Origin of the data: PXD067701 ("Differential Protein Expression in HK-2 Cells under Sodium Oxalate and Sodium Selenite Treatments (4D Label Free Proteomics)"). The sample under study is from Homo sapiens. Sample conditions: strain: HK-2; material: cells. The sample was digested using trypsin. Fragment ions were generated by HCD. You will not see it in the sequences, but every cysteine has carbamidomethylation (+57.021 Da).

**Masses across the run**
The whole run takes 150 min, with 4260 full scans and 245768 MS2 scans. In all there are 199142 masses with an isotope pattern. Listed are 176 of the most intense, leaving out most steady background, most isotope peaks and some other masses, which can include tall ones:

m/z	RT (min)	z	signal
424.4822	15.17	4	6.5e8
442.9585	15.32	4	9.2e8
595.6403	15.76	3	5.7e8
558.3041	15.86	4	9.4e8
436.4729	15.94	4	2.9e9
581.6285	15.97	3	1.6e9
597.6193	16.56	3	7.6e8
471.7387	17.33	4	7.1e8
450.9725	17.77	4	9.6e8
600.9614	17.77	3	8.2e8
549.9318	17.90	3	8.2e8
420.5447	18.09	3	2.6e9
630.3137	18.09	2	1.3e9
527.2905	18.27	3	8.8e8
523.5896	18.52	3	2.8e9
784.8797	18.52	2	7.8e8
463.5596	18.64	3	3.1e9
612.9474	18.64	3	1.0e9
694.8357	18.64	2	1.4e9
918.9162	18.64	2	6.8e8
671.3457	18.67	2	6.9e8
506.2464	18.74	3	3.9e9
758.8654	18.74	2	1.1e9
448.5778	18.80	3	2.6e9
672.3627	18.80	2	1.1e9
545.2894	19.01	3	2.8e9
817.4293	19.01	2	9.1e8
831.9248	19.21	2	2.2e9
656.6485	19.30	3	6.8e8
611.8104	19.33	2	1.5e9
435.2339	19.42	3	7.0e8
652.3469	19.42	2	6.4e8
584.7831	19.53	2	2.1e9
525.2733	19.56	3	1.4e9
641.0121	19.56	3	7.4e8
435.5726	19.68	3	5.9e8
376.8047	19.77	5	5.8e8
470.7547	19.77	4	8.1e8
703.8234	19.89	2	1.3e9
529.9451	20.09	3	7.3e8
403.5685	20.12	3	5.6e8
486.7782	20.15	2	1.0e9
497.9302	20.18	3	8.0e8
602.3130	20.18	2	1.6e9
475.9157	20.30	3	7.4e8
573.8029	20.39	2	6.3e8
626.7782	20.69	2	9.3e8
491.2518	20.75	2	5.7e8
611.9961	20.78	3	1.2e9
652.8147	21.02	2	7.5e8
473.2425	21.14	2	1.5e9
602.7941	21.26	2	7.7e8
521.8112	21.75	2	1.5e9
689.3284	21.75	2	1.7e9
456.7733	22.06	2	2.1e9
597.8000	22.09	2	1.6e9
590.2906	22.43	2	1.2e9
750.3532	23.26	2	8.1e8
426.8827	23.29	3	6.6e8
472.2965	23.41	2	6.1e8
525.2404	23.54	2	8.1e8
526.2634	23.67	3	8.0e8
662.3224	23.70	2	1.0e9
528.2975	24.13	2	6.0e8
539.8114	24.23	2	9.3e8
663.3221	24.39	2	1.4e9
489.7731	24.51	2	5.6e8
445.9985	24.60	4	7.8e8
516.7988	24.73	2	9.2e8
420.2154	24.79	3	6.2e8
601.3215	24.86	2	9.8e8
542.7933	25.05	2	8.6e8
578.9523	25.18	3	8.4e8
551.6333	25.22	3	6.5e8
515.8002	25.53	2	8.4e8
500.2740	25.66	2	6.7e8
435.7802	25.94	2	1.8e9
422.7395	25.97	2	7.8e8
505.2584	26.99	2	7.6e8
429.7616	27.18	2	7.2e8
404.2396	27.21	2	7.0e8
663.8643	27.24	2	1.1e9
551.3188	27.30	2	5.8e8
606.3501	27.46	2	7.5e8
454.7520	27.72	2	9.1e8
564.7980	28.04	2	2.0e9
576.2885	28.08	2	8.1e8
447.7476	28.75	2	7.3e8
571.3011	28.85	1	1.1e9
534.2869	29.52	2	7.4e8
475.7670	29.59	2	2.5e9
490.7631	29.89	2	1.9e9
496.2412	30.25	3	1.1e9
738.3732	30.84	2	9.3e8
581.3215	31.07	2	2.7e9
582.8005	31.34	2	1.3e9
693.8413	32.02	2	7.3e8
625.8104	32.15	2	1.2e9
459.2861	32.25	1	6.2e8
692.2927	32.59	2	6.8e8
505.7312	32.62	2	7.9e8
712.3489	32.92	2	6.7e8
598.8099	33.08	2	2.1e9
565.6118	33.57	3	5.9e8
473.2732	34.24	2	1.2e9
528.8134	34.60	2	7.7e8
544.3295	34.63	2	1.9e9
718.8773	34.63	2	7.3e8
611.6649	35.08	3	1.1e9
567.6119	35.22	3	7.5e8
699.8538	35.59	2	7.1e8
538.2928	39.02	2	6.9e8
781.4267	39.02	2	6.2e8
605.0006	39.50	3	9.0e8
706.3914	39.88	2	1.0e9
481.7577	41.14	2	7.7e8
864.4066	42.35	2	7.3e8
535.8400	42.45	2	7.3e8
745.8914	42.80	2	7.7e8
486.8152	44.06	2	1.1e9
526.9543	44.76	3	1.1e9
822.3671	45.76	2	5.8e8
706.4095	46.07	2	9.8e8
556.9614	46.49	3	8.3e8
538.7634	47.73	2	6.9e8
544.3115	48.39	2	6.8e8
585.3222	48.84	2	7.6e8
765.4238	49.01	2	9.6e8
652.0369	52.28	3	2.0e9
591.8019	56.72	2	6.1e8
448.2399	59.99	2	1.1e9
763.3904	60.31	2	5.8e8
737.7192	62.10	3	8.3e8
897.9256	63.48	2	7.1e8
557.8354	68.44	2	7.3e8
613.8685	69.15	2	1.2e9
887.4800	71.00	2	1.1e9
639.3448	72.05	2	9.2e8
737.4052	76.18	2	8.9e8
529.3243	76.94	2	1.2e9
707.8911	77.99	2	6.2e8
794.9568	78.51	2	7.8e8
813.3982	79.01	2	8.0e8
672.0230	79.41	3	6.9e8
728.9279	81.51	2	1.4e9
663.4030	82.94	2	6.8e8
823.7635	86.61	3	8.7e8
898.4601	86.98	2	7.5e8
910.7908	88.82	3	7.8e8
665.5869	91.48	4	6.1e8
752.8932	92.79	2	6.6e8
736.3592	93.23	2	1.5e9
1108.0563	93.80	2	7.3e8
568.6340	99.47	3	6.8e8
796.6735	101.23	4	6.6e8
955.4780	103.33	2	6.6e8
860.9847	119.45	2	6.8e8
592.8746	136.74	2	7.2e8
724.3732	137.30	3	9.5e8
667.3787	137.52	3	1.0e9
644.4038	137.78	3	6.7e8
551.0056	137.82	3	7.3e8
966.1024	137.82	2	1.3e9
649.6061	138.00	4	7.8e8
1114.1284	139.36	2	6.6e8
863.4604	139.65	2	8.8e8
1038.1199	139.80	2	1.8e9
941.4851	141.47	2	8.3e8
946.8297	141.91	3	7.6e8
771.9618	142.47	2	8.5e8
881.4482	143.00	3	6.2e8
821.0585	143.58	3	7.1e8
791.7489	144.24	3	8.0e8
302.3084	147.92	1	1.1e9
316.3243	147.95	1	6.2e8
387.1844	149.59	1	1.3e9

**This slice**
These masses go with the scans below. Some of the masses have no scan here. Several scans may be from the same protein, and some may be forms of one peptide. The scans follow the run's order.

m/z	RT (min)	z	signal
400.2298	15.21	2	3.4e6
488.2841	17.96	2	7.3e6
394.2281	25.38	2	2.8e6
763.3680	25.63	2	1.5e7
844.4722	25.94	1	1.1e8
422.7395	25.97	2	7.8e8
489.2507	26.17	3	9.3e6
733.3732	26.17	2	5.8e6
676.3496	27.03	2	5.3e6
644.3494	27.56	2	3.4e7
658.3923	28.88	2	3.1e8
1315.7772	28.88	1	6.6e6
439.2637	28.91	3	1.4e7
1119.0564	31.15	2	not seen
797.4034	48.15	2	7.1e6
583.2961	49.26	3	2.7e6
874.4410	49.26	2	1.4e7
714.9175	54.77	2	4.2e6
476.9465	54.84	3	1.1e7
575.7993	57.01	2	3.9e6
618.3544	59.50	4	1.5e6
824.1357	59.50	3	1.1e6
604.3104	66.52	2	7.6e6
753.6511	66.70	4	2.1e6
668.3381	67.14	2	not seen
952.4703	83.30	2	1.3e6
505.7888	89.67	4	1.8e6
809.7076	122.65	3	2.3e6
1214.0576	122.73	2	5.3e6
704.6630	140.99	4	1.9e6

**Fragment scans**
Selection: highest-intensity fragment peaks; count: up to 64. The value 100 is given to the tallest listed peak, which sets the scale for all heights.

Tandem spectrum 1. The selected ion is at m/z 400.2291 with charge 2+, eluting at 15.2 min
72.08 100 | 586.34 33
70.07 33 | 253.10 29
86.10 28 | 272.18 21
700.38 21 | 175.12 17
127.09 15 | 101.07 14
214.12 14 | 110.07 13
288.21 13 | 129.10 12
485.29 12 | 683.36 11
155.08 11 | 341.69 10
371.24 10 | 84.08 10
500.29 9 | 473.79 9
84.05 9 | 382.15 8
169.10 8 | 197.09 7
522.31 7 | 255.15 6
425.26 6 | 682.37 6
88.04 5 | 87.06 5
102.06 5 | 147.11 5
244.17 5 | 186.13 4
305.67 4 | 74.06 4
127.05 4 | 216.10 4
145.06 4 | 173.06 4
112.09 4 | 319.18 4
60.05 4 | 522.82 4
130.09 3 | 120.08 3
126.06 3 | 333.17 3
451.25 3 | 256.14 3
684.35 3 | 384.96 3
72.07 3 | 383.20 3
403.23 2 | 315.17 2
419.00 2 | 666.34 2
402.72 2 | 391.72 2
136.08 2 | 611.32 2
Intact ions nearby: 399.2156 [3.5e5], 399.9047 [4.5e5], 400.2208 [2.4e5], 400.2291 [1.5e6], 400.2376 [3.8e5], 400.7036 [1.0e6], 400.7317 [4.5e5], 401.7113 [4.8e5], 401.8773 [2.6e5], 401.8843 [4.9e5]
Interpretation: VNTNVPR
ID confidence: confident, 99%
Peak annotations: 72.08 -> imm(V), 586.34 -> y5, 70.07 -> imm(P), 272.18 -> y2, 700.38 -> y6, 175.12 -> y1, 214.12 -> b2, 485.29 -> y4, 683.36 -> y6-NH3, 341.69 -> y6-H2O(2+), 371.24 -> y3, 197.09 -> b2-NH3, 255.15 -> y2-NH3, 682.37 -> y6-H2O, 87.06 -> imm(N), 186.13 -> a2, 74.06 -> imm(T), 216.10 -> internal NT, 112.09 -> imm(R-NH3), 315.17 -> b3

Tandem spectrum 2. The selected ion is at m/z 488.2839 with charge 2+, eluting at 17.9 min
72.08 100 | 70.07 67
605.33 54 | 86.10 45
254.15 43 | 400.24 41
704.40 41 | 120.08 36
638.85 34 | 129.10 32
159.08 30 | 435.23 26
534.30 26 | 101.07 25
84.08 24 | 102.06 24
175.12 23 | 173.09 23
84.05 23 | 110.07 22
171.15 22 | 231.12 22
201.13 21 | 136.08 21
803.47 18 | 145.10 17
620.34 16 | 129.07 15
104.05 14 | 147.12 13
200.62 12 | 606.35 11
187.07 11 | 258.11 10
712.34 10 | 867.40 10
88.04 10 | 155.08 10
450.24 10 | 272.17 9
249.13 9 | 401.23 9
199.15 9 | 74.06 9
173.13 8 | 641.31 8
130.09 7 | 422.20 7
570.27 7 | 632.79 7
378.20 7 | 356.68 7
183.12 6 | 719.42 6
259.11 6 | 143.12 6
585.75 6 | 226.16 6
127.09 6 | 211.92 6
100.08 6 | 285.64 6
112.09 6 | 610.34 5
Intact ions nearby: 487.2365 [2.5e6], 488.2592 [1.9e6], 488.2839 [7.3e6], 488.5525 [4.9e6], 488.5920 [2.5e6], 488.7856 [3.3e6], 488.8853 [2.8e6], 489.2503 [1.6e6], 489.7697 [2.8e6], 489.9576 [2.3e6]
Interpretation: ATVVAVGSGSK
ID confidence: confident, 99%
Peak annotations: 72.08 -> imm(V), 605.33 -> y7, 254.15 -> b3-H2O, 704.40 -> y8, 129.10 -> y1-H2O, 435.23 -> y5, 534.30 -> y6, 84.08 -> imm(K-NH3), 173.09 -> b2, 803.47 -> y9, 145.10 -> a2, 147.12 -> y1, 155.08 -> b2-H2O, 272.17 -> b3, 74.06 -> imm(T), 130.09 -> y1-NH3, 378.20 -> y4

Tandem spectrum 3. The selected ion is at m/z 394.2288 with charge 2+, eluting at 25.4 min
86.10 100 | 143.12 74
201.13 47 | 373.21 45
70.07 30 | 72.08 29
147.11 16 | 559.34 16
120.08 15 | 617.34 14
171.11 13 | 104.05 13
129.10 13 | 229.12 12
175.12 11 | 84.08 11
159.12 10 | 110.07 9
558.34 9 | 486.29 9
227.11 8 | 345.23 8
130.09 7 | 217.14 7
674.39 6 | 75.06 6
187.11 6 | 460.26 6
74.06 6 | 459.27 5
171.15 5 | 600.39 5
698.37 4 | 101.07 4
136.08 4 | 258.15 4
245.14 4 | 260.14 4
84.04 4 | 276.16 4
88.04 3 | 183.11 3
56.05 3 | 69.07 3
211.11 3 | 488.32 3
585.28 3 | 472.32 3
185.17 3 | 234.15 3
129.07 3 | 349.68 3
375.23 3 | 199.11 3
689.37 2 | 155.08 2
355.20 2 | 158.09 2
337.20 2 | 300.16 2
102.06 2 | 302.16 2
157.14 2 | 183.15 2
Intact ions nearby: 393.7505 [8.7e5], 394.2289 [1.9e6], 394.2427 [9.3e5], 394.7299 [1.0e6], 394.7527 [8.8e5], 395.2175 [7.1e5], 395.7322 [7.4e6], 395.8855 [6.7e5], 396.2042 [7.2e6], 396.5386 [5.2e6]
Interpretation: GIMLPEK
ID confidence: confident, 98%
Peak annotations: 86.10 -> imm(L/I), 143.12 -> a2, 373.21 -> y3, 70.07 -> imm(P), 147.11 -> y1, 617.34 -> y5, 171.11 -> b2, 104.05 -> imm(M), 129.10 -> y1-H2O, 84.08 -> imm(K-NH3), 486.29 -> y4, 227.11 -> internal PE, 130.09 -> y1-NH3, 217.14 -> internal IM-CO, 258.15 -> y2-H2O, 245.14 -> internal IM, 84.04 -> imm(E-H2O), 276.16 -> y2, 199.11 -> internal PE-CO, 355.20 -> y3-H2O, 102.06 -> imm(E), 302.16 -> b3

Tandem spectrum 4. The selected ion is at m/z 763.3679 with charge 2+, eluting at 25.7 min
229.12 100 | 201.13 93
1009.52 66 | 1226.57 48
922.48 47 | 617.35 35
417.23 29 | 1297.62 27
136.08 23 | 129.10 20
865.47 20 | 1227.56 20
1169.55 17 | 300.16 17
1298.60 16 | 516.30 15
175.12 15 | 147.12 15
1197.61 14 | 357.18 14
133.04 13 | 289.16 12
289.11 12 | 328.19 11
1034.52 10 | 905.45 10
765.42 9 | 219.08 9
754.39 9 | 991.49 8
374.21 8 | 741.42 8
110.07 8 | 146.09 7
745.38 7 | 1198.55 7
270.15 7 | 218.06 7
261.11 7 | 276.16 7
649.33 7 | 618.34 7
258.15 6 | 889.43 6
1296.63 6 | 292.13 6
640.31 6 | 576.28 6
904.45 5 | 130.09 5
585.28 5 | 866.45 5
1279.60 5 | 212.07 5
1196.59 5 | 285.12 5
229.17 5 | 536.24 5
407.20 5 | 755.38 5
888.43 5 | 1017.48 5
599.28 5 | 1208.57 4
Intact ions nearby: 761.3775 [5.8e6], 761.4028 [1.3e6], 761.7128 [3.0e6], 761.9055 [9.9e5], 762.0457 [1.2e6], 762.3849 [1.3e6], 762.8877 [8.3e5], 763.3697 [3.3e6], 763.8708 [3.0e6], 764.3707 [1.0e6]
Interpretation: DIAGCSGTFTVQNR
ID confidence: confident, 99%
Peak annotations: 229.12 -> b2, 201.13 -> a2, 1009.52 -> y9, 1226.57 -> y11, 922.48 -> y8, 617.35 -> y5, 417.23 -> y3, 1297.62 -> y12, 865.47 -> y7, 1169.55 -> y10, 300.16 -> b3, 175.12 -> y1, 357.18 -> b4, 133.04 -> imm(C(cam)), 905.45 -> y8-NH3, 218.06 -> internal GC, 640.31 -> y12-H2O(2+), 576.28 -> y10-H2O(2+), 585.28 -> y10(2+), 1279.60 -> y12-H2O, 407.20 -> internal GTFT, 1208.57 -> y11-H2O

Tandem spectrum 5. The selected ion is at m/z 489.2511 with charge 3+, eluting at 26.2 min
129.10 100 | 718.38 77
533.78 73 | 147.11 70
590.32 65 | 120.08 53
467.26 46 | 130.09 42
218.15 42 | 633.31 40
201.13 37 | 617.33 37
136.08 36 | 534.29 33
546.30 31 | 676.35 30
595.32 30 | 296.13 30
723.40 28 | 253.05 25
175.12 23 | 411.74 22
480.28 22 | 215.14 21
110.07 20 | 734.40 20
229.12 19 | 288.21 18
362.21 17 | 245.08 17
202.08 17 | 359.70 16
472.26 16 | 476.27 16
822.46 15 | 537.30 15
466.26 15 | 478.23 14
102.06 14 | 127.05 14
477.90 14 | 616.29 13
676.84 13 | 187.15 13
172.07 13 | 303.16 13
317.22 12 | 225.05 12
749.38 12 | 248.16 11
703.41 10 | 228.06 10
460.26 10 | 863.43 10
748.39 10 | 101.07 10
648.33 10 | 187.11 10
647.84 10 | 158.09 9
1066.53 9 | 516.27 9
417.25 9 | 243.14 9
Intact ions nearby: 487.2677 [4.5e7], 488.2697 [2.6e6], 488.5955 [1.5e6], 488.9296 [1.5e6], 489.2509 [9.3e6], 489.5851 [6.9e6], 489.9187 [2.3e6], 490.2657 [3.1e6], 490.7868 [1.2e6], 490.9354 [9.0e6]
Interpretation: NGDLDEVKDYVAK
ID confidence: confident, 99%
Peak annotations: 129.10 -> y1-H2O, 533.78 -> y9(2+), 147.11 -> y1, 590.32 -> y10(2+), 467.26 -> y8-H2O(2+), 130.09 -> y1-NH3, 218.15 -> y2, 201.13 -> y2-NH3, 136.08 -> imm(Y), 676.35 -> y12(2+), 595.32 -> y5, 723.40 -> y6, 411.74 -> y7(2+), 480.28 -> y4, 362.21 -> y6(2+), 476.27 -> y8(2+), 822.46 -> y7, 102.06 -> imm(E), 616.29 -> b11-NH3(2+), 172.07 -> b2, 317.22 -> y3, 647.84 -> y11(2+), 1066.53 -> y9

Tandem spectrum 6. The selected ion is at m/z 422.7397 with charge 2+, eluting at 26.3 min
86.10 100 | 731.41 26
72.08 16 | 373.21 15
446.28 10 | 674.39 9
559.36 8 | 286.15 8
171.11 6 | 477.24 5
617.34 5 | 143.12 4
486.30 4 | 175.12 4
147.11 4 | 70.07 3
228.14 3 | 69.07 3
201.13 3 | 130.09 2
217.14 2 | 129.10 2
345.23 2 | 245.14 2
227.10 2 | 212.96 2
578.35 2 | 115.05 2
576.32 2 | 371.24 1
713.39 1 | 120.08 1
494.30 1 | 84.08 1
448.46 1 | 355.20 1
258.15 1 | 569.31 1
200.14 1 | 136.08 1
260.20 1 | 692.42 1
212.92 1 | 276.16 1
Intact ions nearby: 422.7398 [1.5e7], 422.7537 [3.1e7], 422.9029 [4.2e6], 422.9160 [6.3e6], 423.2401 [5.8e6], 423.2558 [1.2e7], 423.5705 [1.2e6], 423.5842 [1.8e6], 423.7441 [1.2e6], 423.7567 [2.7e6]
Against scan 3, the neutral mass is about 57.02 Da heavier. Recurring here: scan 3's y1, y2, y3, y4 and y5. Moved by the same mass: that scan's b2 to 228.14 (b3 here).
Interpretation: GGIMLPEK
ID confidence: confident, 99%
Peak annotations: 86.10 -> imm(L/I), 373.21 -> y3, 171.11 -> internal GI, 617.34 -> y5, 143.12 -> internal GI-CO, 486.30 -> y4, 147.11 -> y1, 70.07 -> imm(P), 228.14 -> b3, 130.09 -> y1-NH3, 217.14 -> internal IM-CO, 129.10 -> y1-H2O, 245.14 -> internal IM, 227.10 -> internal PE, 115.05 -> b2, 713.39 -> y6-NH3, 84.08 -> imm(K-NH3), 355.20 -> y3-H2O, 258.15 -> y2-H2O, 200.14 -> a3, 276.16 -> y2

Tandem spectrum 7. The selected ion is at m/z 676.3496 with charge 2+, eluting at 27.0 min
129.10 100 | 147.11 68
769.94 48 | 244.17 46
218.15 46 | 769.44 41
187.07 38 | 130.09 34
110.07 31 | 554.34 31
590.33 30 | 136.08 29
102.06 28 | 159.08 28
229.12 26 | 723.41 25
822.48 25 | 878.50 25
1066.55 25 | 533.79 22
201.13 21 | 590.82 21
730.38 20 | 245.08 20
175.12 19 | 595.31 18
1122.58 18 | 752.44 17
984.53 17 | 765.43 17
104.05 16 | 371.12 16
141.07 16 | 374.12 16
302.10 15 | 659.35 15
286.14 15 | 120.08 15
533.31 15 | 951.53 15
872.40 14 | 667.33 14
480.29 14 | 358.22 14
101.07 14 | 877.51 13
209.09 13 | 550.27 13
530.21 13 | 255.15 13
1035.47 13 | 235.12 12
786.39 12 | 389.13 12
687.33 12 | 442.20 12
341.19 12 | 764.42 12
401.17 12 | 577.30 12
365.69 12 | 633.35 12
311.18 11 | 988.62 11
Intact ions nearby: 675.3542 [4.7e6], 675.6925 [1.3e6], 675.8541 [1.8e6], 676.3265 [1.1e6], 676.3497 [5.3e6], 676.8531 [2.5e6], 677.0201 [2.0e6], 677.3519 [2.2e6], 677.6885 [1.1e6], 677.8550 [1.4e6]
Compared with scan 5, the neutral mass is about 114.05 Da lighter. The peaks in common include scan 5's y1, y2, y4, y5, y6, y9, y9(2+) and y10(2+).
Interpretation: GDLDEVKDYVAK
ID confidence: confident, 99%
Peak annotations: 129.10 -> y1-H2O, 147.11 -> y1, 218.15 -> y2, 130.09 -> y1-NH3, 590.33 -> y10(2+), 136.08 -> imm(Y), 102.06 -> imm(E), 723.41 -> y6, 822.48 -> y7, 1066.55 -> y9, 533.79 -> y9(2+), 201.13 -> y2-NH3, 595.31 -> y5, 286.14 -> b3, 951.53 -> y8, 872.40 -> b8, 667.33 -> parent-H2O(2+), 480.29 -> y4, 530.21 -> b5, 1035.47 -> b9, 401.17 -> b4, 577.30 -> y5-H2O

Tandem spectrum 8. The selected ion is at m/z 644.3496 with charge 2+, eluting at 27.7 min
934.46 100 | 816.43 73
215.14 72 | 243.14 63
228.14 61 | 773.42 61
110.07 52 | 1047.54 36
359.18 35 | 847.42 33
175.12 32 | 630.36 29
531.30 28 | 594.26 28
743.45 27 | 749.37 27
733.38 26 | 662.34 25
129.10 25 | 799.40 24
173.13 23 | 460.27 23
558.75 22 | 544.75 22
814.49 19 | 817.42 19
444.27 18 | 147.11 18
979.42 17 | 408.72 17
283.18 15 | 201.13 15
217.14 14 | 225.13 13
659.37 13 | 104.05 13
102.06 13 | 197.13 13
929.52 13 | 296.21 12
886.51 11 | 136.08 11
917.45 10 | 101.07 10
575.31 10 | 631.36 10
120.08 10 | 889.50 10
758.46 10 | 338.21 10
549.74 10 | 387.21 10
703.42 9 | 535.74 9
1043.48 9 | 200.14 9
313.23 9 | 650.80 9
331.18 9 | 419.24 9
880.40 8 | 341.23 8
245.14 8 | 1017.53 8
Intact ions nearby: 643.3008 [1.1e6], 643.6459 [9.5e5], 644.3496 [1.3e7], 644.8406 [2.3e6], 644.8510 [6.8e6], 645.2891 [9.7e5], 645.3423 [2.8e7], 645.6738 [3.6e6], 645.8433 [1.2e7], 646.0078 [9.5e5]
Interpretation: GGIMLPEK[+43.0058]SQGK
ID confidence: tentative, 40%
Runners-up: anything else, tentative, 60%
Peak annotations: 816.43 -> y7, 228.14 -> b3, 359.18 -> b4, 129.10 -> y1-H2O, 799.40 -> y7-NH3, 147.11 -> y1, 408.72 -> y7(2+), 104.05 -> imm(M), 102.06 -> imm(E), 929.52 -> y8, 101.07 -> imm(Q), 200.14 -> a3, 419.24 -> y4

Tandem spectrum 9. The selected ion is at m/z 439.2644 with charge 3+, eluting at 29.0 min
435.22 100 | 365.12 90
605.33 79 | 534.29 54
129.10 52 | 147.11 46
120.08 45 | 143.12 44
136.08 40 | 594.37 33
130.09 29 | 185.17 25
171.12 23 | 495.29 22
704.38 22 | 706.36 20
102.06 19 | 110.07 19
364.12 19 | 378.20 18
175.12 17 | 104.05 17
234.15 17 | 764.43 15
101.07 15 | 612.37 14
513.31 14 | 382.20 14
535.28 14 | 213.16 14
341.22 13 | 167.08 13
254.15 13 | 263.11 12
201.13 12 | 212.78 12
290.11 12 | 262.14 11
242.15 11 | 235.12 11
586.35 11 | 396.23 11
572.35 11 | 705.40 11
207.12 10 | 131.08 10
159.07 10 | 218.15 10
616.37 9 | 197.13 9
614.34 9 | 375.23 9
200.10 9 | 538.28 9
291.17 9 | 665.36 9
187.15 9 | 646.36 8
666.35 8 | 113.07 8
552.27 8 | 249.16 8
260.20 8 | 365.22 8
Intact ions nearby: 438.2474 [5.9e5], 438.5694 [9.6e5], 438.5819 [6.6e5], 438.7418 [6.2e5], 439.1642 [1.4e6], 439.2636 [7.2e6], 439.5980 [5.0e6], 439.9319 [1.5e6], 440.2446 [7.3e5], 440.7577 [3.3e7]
Compared with scan 2, the neutral mass is about 340.22 Da heavier. The peaks in common include that scan's y1, y4, y5, y6 and y7. Moved by the same mass: scan 2's b2 to 513.31 (b5 here), b3 to 612.37 (b6 here).
Interpretation: VLQATVVAVGSGSK
ID confidence: confident, 99%
Peak annotations: 435.22 -> y5, 605.33 -> y7, 534.29 -> y6, 129.10 -> y1-H2O, 147.11 -> y1, 594.37 -> b6-H2O, 130.09 -> y1-NH3, 185.17 -> a2, 495.29 -> b5-H2O, 378.20 -> y4, 234.15 -> y2, 101.07 -> imm(Q), 612.37 -> b6, 513.31 -> b5, 213.16 -> b2, 341.22 -> b3, 291.17 -> y3

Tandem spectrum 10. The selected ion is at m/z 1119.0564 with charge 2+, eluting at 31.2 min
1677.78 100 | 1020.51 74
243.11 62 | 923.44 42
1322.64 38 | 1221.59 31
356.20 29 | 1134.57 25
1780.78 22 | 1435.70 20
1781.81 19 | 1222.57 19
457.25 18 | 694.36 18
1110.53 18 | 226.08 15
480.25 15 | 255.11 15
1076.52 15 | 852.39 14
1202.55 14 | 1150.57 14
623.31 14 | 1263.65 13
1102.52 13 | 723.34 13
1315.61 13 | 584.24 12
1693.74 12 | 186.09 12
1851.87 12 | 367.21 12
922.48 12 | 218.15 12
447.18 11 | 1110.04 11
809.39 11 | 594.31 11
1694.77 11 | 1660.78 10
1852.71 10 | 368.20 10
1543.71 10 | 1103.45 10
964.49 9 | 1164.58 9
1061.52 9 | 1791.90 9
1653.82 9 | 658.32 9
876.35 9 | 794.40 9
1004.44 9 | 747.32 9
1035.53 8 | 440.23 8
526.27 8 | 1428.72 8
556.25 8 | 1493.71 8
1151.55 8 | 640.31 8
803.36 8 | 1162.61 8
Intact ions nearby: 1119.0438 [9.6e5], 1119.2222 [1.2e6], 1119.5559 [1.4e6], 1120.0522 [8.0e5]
Interpretation: DGHHHYEGAVVILDAGAQYGK
ID confidence: confident, 99%
Peak annotations: 694.36 -> y7, 1110.53 -> parent-NH3(2+), 1202.55 -> b11, 623.31 -> y6, 1315.61 -> b12, 584.24 -> b5, 367.21 -> y3, 922.48 -> y9, 447.18 -> b4, 1110.04 -> parent-H2O(2+), 809.39 -> y8, 1543.71 -> b14, 1103.45 -> b10, 964.49 -> y18(2+), 1061.52 -> y20(2+), 1653.82 -> y16, 658.32 -> b12(2+), 876.35 -> b7, 1035.53 -> y10, 1428.72 -> b13

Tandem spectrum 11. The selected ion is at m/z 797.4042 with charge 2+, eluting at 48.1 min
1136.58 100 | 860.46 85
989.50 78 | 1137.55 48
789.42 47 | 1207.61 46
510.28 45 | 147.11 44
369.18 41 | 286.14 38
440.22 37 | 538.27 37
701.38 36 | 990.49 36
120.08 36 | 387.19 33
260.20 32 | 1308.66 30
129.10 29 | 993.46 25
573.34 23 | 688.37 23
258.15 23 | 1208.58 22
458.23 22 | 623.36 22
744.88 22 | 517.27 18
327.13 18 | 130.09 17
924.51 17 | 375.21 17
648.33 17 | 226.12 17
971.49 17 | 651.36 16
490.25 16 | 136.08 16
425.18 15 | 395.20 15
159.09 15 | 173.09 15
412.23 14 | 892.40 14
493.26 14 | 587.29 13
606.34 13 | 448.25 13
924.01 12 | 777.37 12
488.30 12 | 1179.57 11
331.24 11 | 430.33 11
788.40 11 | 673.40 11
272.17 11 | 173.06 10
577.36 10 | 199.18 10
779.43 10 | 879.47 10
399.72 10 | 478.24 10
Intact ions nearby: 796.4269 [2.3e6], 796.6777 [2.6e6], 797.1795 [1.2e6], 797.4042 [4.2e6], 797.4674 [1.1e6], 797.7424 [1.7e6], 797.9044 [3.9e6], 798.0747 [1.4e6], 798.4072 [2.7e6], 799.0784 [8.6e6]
Interpretation: DGLTAFEATDNQAIK
ID confidence: confident, 99%
Peak annotations: 1136.58 -> y10, 860.46 -> y8, 989.50 -> y9, 789.42 -> y7, 1207.61 -> y11, 147.11 -> y1, 369.18 -> b4-H2O, 286.14 -> b3, 440.22 -> b5-H2O, 120.08 -> imm(F), 387.19 -> b4, 260.20 -> y2, 1308.66 -> y12, 129.10 -> y1-H2O, 573.34 -> y5, 688.37 -> y6, 258.15 -> a3, 458.23 -> b5, 130.09 -> y1-NH3, 971.49 -> y9-H2O, 173.09 -> internal TA, 587.29 -> b6-H2O, 331.24 -> y3, 788.40 -> parent-H2O(2+), 173.06 -> b2

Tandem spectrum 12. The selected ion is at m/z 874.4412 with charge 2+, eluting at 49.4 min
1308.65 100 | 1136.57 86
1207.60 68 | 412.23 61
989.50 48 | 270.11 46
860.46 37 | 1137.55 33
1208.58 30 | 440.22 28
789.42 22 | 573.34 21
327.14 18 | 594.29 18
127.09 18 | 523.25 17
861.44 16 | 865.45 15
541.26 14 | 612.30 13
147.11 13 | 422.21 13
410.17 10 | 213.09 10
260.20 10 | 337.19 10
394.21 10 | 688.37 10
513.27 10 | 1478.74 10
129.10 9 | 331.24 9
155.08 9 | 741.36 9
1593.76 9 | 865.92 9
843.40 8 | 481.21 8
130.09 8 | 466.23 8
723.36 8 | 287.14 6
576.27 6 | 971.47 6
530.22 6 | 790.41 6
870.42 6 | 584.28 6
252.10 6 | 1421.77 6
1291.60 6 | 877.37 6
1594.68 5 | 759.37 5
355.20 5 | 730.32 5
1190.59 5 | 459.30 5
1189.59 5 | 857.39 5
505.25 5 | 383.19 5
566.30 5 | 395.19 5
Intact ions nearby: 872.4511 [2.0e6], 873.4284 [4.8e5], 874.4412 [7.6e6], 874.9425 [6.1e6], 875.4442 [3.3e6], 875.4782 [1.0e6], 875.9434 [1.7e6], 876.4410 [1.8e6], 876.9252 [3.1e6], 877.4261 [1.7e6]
Against scan 11, the neutral mass is about 154.07 Da heavier. The peaks in common include scan 11's y5, y6, y7, y8, y9, y10, y11 and y12. Shifted by that mass: scan 11's b2 to 327.14 (b4 here), b3 to 440.22 (b5 here), b4 to 541.26 (b6 here), b5 to 612.30 (b7 here).
Interpretation: GPDGLTAFEATDNQAIK
ID confidence: confident, 99%
Peak annotations: 1308.65 -> y12, 1136.57 -> y10, 1207.60 -> y11, 412.23 -> a5, 989.50 -> y9, 270.11 -> b3, 860.46 -> y8, 440.22 -> b5, 789.42 -> y7, 573.34 -> y5, 327.14 -> b4, 594.29 -> b7-H2O, 127.09 -> a2, 523.25 -> b6-H2O, 865.45 -> parent-H2O(2+), 541.26 -> b6, 612.30 -> b7, 147.11 -> y1, 422.21 -> b5-H2O, 213.09 -> internal PD, 260.20 -> y2, 688.37 -> y6, 513.27 -> a6, 1478.74 -> y14, 129.10 -> y1-H2O, 331.24 -> y3, 155.08 -> b2, 741.36 -> b8-H2O, 1593.76 -> y15, 865.92 -> parent-NH3(2+), 130.09 -> y1-NH3, 971.47 -> y9-H2O, 870.42 -> b9-H2O, 252.10 -> b3-H2O, 1421.77 -> y13, 1291.60 -> y12-NH3, 759.37 -> b8, 1190.59 -> y11-NH3, 459.30 -> y4, 1189.59 -> y11-H2O

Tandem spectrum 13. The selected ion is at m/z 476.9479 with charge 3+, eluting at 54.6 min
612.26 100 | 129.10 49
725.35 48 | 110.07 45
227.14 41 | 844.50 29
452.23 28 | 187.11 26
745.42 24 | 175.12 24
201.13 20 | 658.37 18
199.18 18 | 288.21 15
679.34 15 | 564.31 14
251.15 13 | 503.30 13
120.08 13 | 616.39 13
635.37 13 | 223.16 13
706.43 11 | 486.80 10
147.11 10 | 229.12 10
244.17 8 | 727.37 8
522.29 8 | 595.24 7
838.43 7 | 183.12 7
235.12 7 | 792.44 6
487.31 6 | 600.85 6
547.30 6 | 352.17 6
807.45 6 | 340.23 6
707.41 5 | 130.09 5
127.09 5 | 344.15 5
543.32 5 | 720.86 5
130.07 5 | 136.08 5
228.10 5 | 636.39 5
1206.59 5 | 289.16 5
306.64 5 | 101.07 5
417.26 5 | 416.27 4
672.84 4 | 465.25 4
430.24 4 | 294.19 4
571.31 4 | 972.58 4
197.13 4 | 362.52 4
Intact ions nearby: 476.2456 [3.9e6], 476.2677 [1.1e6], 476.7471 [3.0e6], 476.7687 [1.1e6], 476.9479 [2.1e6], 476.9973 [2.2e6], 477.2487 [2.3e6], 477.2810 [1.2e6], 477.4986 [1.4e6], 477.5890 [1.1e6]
Interpretation: LDDLKVELSQLR
ID confidence: confident, 99%
Peak annotations: 844.50 -> y7, 745.42 -> y6, 175.12 -> y1, 201.13 -> a2, 658.37 -> y11(2+), 288.21 -> y2, 503.30 -> y4, 486.80 -> y8(2+), 600.85 -> y10(2+), 344.15 -> b3, 101.07 -> imm(Q), 571.31 -> b10(2+), 972.58 -> y8

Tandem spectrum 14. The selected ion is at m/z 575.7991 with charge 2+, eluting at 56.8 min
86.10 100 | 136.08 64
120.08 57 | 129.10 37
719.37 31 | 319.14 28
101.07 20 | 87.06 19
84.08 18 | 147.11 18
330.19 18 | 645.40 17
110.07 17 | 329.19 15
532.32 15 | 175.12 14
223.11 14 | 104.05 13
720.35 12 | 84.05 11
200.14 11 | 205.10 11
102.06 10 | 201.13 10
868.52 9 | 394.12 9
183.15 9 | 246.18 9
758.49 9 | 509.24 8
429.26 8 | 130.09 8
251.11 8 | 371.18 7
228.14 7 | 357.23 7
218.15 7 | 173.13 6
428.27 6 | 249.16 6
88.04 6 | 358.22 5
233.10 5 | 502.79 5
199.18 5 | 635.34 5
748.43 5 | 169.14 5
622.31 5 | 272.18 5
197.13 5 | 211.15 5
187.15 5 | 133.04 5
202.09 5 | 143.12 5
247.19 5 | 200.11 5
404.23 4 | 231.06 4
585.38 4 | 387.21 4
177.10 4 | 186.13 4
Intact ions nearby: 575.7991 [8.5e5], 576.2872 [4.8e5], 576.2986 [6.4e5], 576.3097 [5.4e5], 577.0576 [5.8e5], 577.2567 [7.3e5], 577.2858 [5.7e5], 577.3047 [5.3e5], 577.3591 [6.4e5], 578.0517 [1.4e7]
Interpretation: FGNLPICMAK
ID confidence: confident, 99%
Peak annotations: 86.10 -> imm(L/I), 120.08 -> imm(F), 129.10 -> y1-H2O, 719.37 -> y6, 319.14 -> b3, 87.06 -> imm(N), 84.08 -> imm(K-NH3), 147.11 -> y1, 104.05 -> imm(M), 200.14 -> y2-H2O, 205.10 -> b2, 201.13 -> y2-NH3, 130.09 -> y1-NH3, 371.18 -> internal PIC, 218.15 -> y2, 622.31 -> y5, 133.04 -> imm(C(cam)), 177.10 -> a2

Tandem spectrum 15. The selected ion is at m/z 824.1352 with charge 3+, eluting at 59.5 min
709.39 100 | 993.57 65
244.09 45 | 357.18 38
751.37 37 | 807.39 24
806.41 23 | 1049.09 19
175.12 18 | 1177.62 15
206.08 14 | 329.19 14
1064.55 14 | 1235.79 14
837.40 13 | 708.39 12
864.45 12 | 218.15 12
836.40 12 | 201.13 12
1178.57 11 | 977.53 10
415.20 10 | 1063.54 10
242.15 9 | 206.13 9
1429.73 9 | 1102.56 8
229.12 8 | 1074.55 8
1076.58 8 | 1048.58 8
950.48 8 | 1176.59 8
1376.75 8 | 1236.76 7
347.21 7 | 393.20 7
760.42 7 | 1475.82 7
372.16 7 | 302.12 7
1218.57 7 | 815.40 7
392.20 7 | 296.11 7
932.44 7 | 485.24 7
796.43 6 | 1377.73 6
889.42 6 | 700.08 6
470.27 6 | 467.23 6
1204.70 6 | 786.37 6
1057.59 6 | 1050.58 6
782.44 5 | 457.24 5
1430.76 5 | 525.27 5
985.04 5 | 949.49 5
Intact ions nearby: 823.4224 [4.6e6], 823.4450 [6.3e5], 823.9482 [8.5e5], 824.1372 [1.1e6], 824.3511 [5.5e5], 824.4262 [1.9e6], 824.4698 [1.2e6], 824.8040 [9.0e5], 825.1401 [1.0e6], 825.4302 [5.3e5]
Interpretation: GGEIQPVSVKVGDKVLLPEYGGTK
ID confidence: fairly confident, 90%
Peak annotations: 993.57 -> y19(2+), 244.09 -> b3, 357.18 -> b4, 751.37 -> y7, 1049.09 -> y20-NH3(2+), 864.45 -> y8, 977.53 -> y9, 1048.58 -> y20-H2O(2+), 1376.75 -> y13, 1475.82 -> y14, 485.24 -> b5, 1377.73 -> b14-NH3, 467.23 -> b5-H2O, 1204.70 -> y11, 1057.59 -> y20(2+), 457.24 -> a5, 525.27 -> y5, 985.04 -> y19-NH3(2+)

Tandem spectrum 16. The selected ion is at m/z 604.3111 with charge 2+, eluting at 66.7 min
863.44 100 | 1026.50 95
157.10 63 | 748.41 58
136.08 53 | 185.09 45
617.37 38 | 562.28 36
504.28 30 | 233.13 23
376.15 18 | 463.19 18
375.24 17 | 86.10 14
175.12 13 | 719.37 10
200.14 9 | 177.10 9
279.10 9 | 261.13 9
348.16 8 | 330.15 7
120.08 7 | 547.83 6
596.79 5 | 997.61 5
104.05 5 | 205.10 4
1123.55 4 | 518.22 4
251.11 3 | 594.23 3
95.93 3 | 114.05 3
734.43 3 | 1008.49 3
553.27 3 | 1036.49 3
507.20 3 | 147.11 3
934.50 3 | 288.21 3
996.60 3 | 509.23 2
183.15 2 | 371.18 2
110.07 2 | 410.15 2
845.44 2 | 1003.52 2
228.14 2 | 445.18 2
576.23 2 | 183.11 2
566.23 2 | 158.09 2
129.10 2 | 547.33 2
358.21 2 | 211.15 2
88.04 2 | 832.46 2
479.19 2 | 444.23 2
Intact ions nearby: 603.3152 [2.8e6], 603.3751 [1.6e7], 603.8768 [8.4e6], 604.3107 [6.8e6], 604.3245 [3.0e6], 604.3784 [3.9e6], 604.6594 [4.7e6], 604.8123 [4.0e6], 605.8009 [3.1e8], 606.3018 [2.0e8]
Interpretation: GFGNLPICMAK
ID confidence: tentative, 40%
Runners-up: anything else, tentative, 60%
Peak annotations: 86.10 -> imm(L/I), 719.37 -> y6, 200.14 -> y2-H2O, 177.10 -> a2, 120.08 -> imm(F), 104.05 -> imm(M), 205.10 -> b2, 147.11 -> y1, 509.23 -> y4, 1003.52 -> y9, 129.10 -> y1-H2O, 832.46 -> y7

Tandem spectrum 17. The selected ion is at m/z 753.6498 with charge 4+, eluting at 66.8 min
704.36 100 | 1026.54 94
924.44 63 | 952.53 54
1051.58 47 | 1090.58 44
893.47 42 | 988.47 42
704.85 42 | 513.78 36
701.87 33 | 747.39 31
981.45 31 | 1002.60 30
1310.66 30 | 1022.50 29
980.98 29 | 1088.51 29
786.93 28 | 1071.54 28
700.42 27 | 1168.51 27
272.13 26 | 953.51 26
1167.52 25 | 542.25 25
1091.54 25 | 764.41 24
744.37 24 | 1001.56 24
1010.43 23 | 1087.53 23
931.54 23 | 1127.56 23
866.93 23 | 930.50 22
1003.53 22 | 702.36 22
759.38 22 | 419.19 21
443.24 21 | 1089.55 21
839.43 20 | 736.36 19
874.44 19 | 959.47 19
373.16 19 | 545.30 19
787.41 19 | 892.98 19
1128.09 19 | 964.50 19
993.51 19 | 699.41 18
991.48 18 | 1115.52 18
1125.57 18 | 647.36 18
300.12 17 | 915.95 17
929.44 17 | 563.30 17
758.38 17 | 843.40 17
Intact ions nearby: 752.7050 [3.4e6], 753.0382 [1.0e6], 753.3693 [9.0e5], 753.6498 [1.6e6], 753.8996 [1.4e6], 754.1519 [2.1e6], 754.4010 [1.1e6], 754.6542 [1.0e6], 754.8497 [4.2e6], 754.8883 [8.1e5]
Interpretation: GEWIKPGAIVIDCGINYVPDDKKPNGR
ID confidence: fairly confident, 90%
Peak annotations: 1026.54 -> y9, 924.44 -> y16(2+), 952.53 -> b9, 1051.58 -> b10, 513.78 -> y9(2+), 980.98 -> y17(2+), 866.93 -> y15(2+), 443.24 -> y4, 839.43 -> b8, 373.16 -> b3, 993.51 -> b18(2+), 563.30 -> y10(2+)

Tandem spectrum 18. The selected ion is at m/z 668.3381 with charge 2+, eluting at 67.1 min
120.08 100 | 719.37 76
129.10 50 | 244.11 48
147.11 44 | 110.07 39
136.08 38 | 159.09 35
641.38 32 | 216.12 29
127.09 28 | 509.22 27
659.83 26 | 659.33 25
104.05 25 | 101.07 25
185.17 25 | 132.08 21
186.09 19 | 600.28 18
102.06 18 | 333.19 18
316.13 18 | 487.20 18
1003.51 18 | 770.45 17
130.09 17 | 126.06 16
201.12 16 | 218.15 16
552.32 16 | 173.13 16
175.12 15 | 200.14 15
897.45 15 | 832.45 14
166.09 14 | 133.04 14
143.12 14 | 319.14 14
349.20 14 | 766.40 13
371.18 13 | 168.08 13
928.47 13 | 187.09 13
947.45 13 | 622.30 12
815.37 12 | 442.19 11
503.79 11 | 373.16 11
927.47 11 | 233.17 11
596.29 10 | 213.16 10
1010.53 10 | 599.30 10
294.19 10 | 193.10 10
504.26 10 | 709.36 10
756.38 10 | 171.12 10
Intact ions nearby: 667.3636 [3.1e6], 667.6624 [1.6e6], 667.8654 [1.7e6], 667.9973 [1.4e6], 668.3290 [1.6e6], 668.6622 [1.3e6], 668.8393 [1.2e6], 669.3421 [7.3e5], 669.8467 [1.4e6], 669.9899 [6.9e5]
Relative to scan 14, this peptide measures about 185.08 Da heavier. The peaks in common include scan 14's y1, y2, y5 and y6.
Interpretation: QGFGNLPICMAK
ID confidence: confident, 99%
Peak annotations: 120.08 -> imm(F), 719.37 -> y6, 129.10 -> y1-H2O, 147.11 -> y1, 509.22 -> y4, 659.83 -> parent-NH3(2+), 659.33 -> parent-H2O(2+), 104.05 -> imm(M), 101.07 -> a1, 186.09 -> b2, 600.28 -> b6-NH3, 316.13 -> b3-NH3, 487.20 -> b5-NH3, 1003.51 -> y9, 130.09 -> y1-NH3, 201.12 -> y2-NH3, 218.15 -> y2, 200.14 -> y2-H2O, 832.45 -> y7, 133.04 -> imm(C(cam)), 319.14 -> internal FGN, 349.20 -> y3, 168.08 -> b2-H2O, 622.30 -> y5, 599.30 -> b6-H2O

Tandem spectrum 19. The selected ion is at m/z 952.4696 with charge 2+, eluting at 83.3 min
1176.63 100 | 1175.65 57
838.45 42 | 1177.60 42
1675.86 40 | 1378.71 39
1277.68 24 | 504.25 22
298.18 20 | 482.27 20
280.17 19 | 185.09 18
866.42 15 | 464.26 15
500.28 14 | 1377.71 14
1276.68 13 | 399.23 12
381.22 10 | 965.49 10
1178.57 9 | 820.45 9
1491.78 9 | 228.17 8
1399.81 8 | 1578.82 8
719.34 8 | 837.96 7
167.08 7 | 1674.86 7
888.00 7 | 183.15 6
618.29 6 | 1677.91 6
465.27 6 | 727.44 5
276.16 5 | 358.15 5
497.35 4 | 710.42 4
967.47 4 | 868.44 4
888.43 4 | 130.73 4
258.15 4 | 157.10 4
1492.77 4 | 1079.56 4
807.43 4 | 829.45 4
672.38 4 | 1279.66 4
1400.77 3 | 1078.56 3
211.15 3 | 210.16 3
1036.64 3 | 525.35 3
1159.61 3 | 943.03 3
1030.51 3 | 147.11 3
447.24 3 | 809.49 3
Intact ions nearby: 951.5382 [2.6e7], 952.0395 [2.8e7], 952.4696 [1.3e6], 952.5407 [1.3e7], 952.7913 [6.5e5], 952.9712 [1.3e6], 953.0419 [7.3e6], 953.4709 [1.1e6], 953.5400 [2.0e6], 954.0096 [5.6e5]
Interpretation: no confident match

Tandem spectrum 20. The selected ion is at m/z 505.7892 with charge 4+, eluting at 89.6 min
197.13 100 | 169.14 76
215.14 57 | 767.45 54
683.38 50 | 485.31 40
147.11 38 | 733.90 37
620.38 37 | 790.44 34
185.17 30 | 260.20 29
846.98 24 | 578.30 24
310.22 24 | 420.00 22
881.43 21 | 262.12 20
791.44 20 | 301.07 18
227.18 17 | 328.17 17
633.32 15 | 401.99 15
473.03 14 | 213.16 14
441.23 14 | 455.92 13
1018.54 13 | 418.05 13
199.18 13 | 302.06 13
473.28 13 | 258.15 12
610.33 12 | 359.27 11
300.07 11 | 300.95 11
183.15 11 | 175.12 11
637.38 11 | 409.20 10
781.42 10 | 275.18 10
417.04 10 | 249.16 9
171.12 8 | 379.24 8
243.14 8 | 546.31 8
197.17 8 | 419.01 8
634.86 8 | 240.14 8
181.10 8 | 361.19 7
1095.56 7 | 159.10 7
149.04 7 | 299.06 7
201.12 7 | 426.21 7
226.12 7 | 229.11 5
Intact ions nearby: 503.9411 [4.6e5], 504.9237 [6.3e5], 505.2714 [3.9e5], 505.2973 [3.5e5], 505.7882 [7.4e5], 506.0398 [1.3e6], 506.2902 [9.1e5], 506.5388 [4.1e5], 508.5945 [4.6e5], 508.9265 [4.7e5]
Interpretation: MPVILTPLHFDRDPLQK
ID confidence: confident, 99%
Peak annotations: 683.38 -> y11(2+), 485.31 -> y4, 147.11 -> y1, 733.90 -> y12(2+), 790.44 -> y13(2+), 846.98 -> y14(2+), 578.30 -> y9(2+), 310.22 -> internal PVI, 328.17 -> b3, 473.03 -> y16(4+), 455.92 -> y11(3+), 1018.54 -> y8, 473.28 -> y16(4+) M+1, 258.15 -> y2-NH3, 637.38 -> b6-H2O, 781.42 -> y13-H2O(2+), 275.18 -> y2, 229.11 -> b2

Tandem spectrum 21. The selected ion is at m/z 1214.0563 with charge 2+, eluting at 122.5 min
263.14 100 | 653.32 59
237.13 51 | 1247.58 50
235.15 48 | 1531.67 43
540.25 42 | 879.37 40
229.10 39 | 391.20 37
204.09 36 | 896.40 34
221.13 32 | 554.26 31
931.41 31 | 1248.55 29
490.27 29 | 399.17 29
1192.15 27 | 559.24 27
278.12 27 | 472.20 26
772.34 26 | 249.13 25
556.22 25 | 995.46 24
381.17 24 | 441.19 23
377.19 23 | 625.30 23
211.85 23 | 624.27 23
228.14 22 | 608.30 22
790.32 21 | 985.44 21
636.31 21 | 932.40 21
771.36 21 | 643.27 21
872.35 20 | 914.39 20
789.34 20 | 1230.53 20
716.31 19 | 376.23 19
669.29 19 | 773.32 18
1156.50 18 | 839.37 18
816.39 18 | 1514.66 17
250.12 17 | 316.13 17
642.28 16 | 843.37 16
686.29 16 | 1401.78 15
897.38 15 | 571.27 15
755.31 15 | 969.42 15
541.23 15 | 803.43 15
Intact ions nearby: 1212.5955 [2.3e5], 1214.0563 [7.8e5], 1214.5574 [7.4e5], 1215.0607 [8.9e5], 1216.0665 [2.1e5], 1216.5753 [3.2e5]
Interpretation: VYINYYDMNAANVGWNNSTFA
ID confidence: confident, 99%
Peak annotations: 263.14 -> b2, 653.32 -> b5, 237.13 -> y2, 235.15 -> a2, 1531.67 -> b13, 879.37 -> y8-NH3, 391.20 -> internal YIN, 896.40 -> y8, 931.41 -> b7, 490.27 -> b4, 995.46 -> y9, 636.31 -> b5-NH3, 914.39 -> b7-NH3, 1230.53 -> b10-NH3, 376.23 -> b3, 839.37 -> y7, 816.39 -> b6, 1514.66 -> b13-NH3

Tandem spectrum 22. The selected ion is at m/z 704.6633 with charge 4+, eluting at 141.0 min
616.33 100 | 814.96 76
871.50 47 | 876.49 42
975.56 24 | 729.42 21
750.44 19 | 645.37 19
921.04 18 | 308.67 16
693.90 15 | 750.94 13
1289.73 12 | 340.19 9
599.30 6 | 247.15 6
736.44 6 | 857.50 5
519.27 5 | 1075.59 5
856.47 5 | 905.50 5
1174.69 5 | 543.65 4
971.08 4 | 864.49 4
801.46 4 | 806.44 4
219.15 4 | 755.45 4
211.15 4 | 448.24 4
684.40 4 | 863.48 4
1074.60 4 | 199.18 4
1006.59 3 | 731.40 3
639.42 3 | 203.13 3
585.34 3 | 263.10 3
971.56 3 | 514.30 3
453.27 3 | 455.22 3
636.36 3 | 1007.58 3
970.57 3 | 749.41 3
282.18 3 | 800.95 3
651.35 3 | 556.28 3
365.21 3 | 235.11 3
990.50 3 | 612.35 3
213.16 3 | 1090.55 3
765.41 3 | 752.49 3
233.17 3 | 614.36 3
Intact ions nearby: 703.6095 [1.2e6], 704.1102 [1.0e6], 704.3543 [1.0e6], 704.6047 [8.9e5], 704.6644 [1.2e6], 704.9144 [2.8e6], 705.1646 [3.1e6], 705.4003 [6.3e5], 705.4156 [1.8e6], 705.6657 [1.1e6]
Interpretation: KAQLVVIAHDVDPIELVVFLPALCR
ID confidence: confident, 99%
Peak annotations: 616.33 -> y5, 814.96 -> b15(2+), 871.50 -> b16(2+), 876.49 -> y7, 975.56 -> y8, 729.42 -> y6, 750.44 -> b14(2+), 645.37 -> b12(2+), 921.04 -> b17(2+), 308.67 -> y5(2+), 693.90 -> b13(2+), 1289.73 -> b12, 599.30 -> y5-NH3, 247.15 -> internal VF, 519.27 -> y4, 1174.69 -> b11, 543.65 -> b15(3+), 971.08 -> b18(2+) M+1, 806.44 -> b15-NH3(2+), 219.15 -> internal VF-CO, 755.45 -> y13-NH3(2+), 211.15 -> internal PI, 448.24 -> y3, 1074.60 -> y9, 639.42 -> b6, 455.22 -> internal DPIE, 636.36 -> b12-H2O(2+), 970.57 -> b18(2+), 282.18 -> internal LPA, 365.21 -> y6(2+), 752.49 -> b7, 614.36 -> b17(3+)

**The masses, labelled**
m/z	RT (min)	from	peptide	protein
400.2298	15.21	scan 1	VNTNVPR	MIF
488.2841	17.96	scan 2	ATVVAVGSGSK	HSPE1
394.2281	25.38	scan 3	GIMLPEK	HSPE1
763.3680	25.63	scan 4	DIAGCSGTFTVQNR	GMPS
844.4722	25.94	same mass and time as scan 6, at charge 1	GGIMLPEK	HSPE1
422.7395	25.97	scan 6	GGIMLPEK	HSPE1
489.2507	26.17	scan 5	NGDLDEVKDYVAK	MTPN
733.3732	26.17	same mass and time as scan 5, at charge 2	NGDLDEVKDYVAK	MTPN
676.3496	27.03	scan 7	GDLDEVKDYVAK	MTPN
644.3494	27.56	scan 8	GGIMLPEK[+43.0058]SQGK (only a guess)	HSPE1, if the peptide is right
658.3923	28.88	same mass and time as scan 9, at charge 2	VLQATVVAVGSGSK	HSPE1
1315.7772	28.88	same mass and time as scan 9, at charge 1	VLQATVVAVGSGSK	HSPE1
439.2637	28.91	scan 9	VLQATVVAVGSGSK	HSPE1
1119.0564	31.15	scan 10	DGHHHYEGAVVILDAGAQYGK	GMPS
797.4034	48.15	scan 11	DGLTAFEATDNQAIK	MTPN
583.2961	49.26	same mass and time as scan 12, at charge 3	GPDGLTAFEATDNQAIK	MTPN
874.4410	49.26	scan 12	GPDGLTAFEATDNQAIK	MTPN
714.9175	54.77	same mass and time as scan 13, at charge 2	LDDLKVELSQLR	RPL35
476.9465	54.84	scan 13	LDDLKVELSQLR	RPL35
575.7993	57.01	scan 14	FGNLPICMAK	MTHFD1 (or a close relative)
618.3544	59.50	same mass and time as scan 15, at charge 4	GGEIQPVSVKVGDKVLLPEYGGTK	HSPE1
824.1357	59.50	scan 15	GGEIQPVSVKVGDKVLLPEYGGTK	HSPE1
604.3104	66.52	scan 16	GFGNLPICMAK (only a guess)	MTHFD1 (or a close relative), if the peptide is right
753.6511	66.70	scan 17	GEWIKPGAIVIDCGINYVPDDKKPNGR	MTHFD1
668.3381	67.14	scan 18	QGFGNLPICMAK	MTHFD1 (or a close relative)
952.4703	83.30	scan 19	no label	-
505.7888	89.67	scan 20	MPVILTPLHFDRDPLQK	GMPS
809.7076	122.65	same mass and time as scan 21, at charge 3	VYINYYDMNAANVGWNNSTFA	MIF
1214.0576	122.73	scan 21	VYINYYDMNAANVGWNNSTFA	MIF
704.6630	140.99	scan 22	KAQLVVIAHDVDPIELVVFLPALCR	RPL7A

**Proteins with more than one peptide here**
- Scans 1 and 21: 2 peptides of Macrophage migration inhibitory factor (MIF, P14174). These scans cover residues 6-12 and 95-115 of its 115 residues.
- Scans 2, 3, 6, 9 and 15: 5 peptides of 10 kDa heat shock protein, mitochondrial (HSPE1, P61604). These scans cover residues 29-36, 41-54 and 57-80 of its 102 residues. Scan 8 may belong here too.
- Scans 4, 10 and 20: 3 peptides of GMP synthase [glutamine-hydrolyzing] (GMPS, P49915). These scans cover residues 19-39, 209-222 and 611-627 of its 693 residues.
- Scans 5, 7, 11 and 12: 4 peptides of Myotrophin (MTPN, P58546). These scans cover residues 12-24 and 98-114 of its 118 residues.
- Scans 14, 17 and 18: 3 peptides of C-1-tetrahydrofolate synthase, cytoplasmic (MTHFD1, P11586). These scans cover residues 224-250 and 855-866 of its 935 residues. 2 of the peptides could also come from a close relative. Scan 16 may belong here too.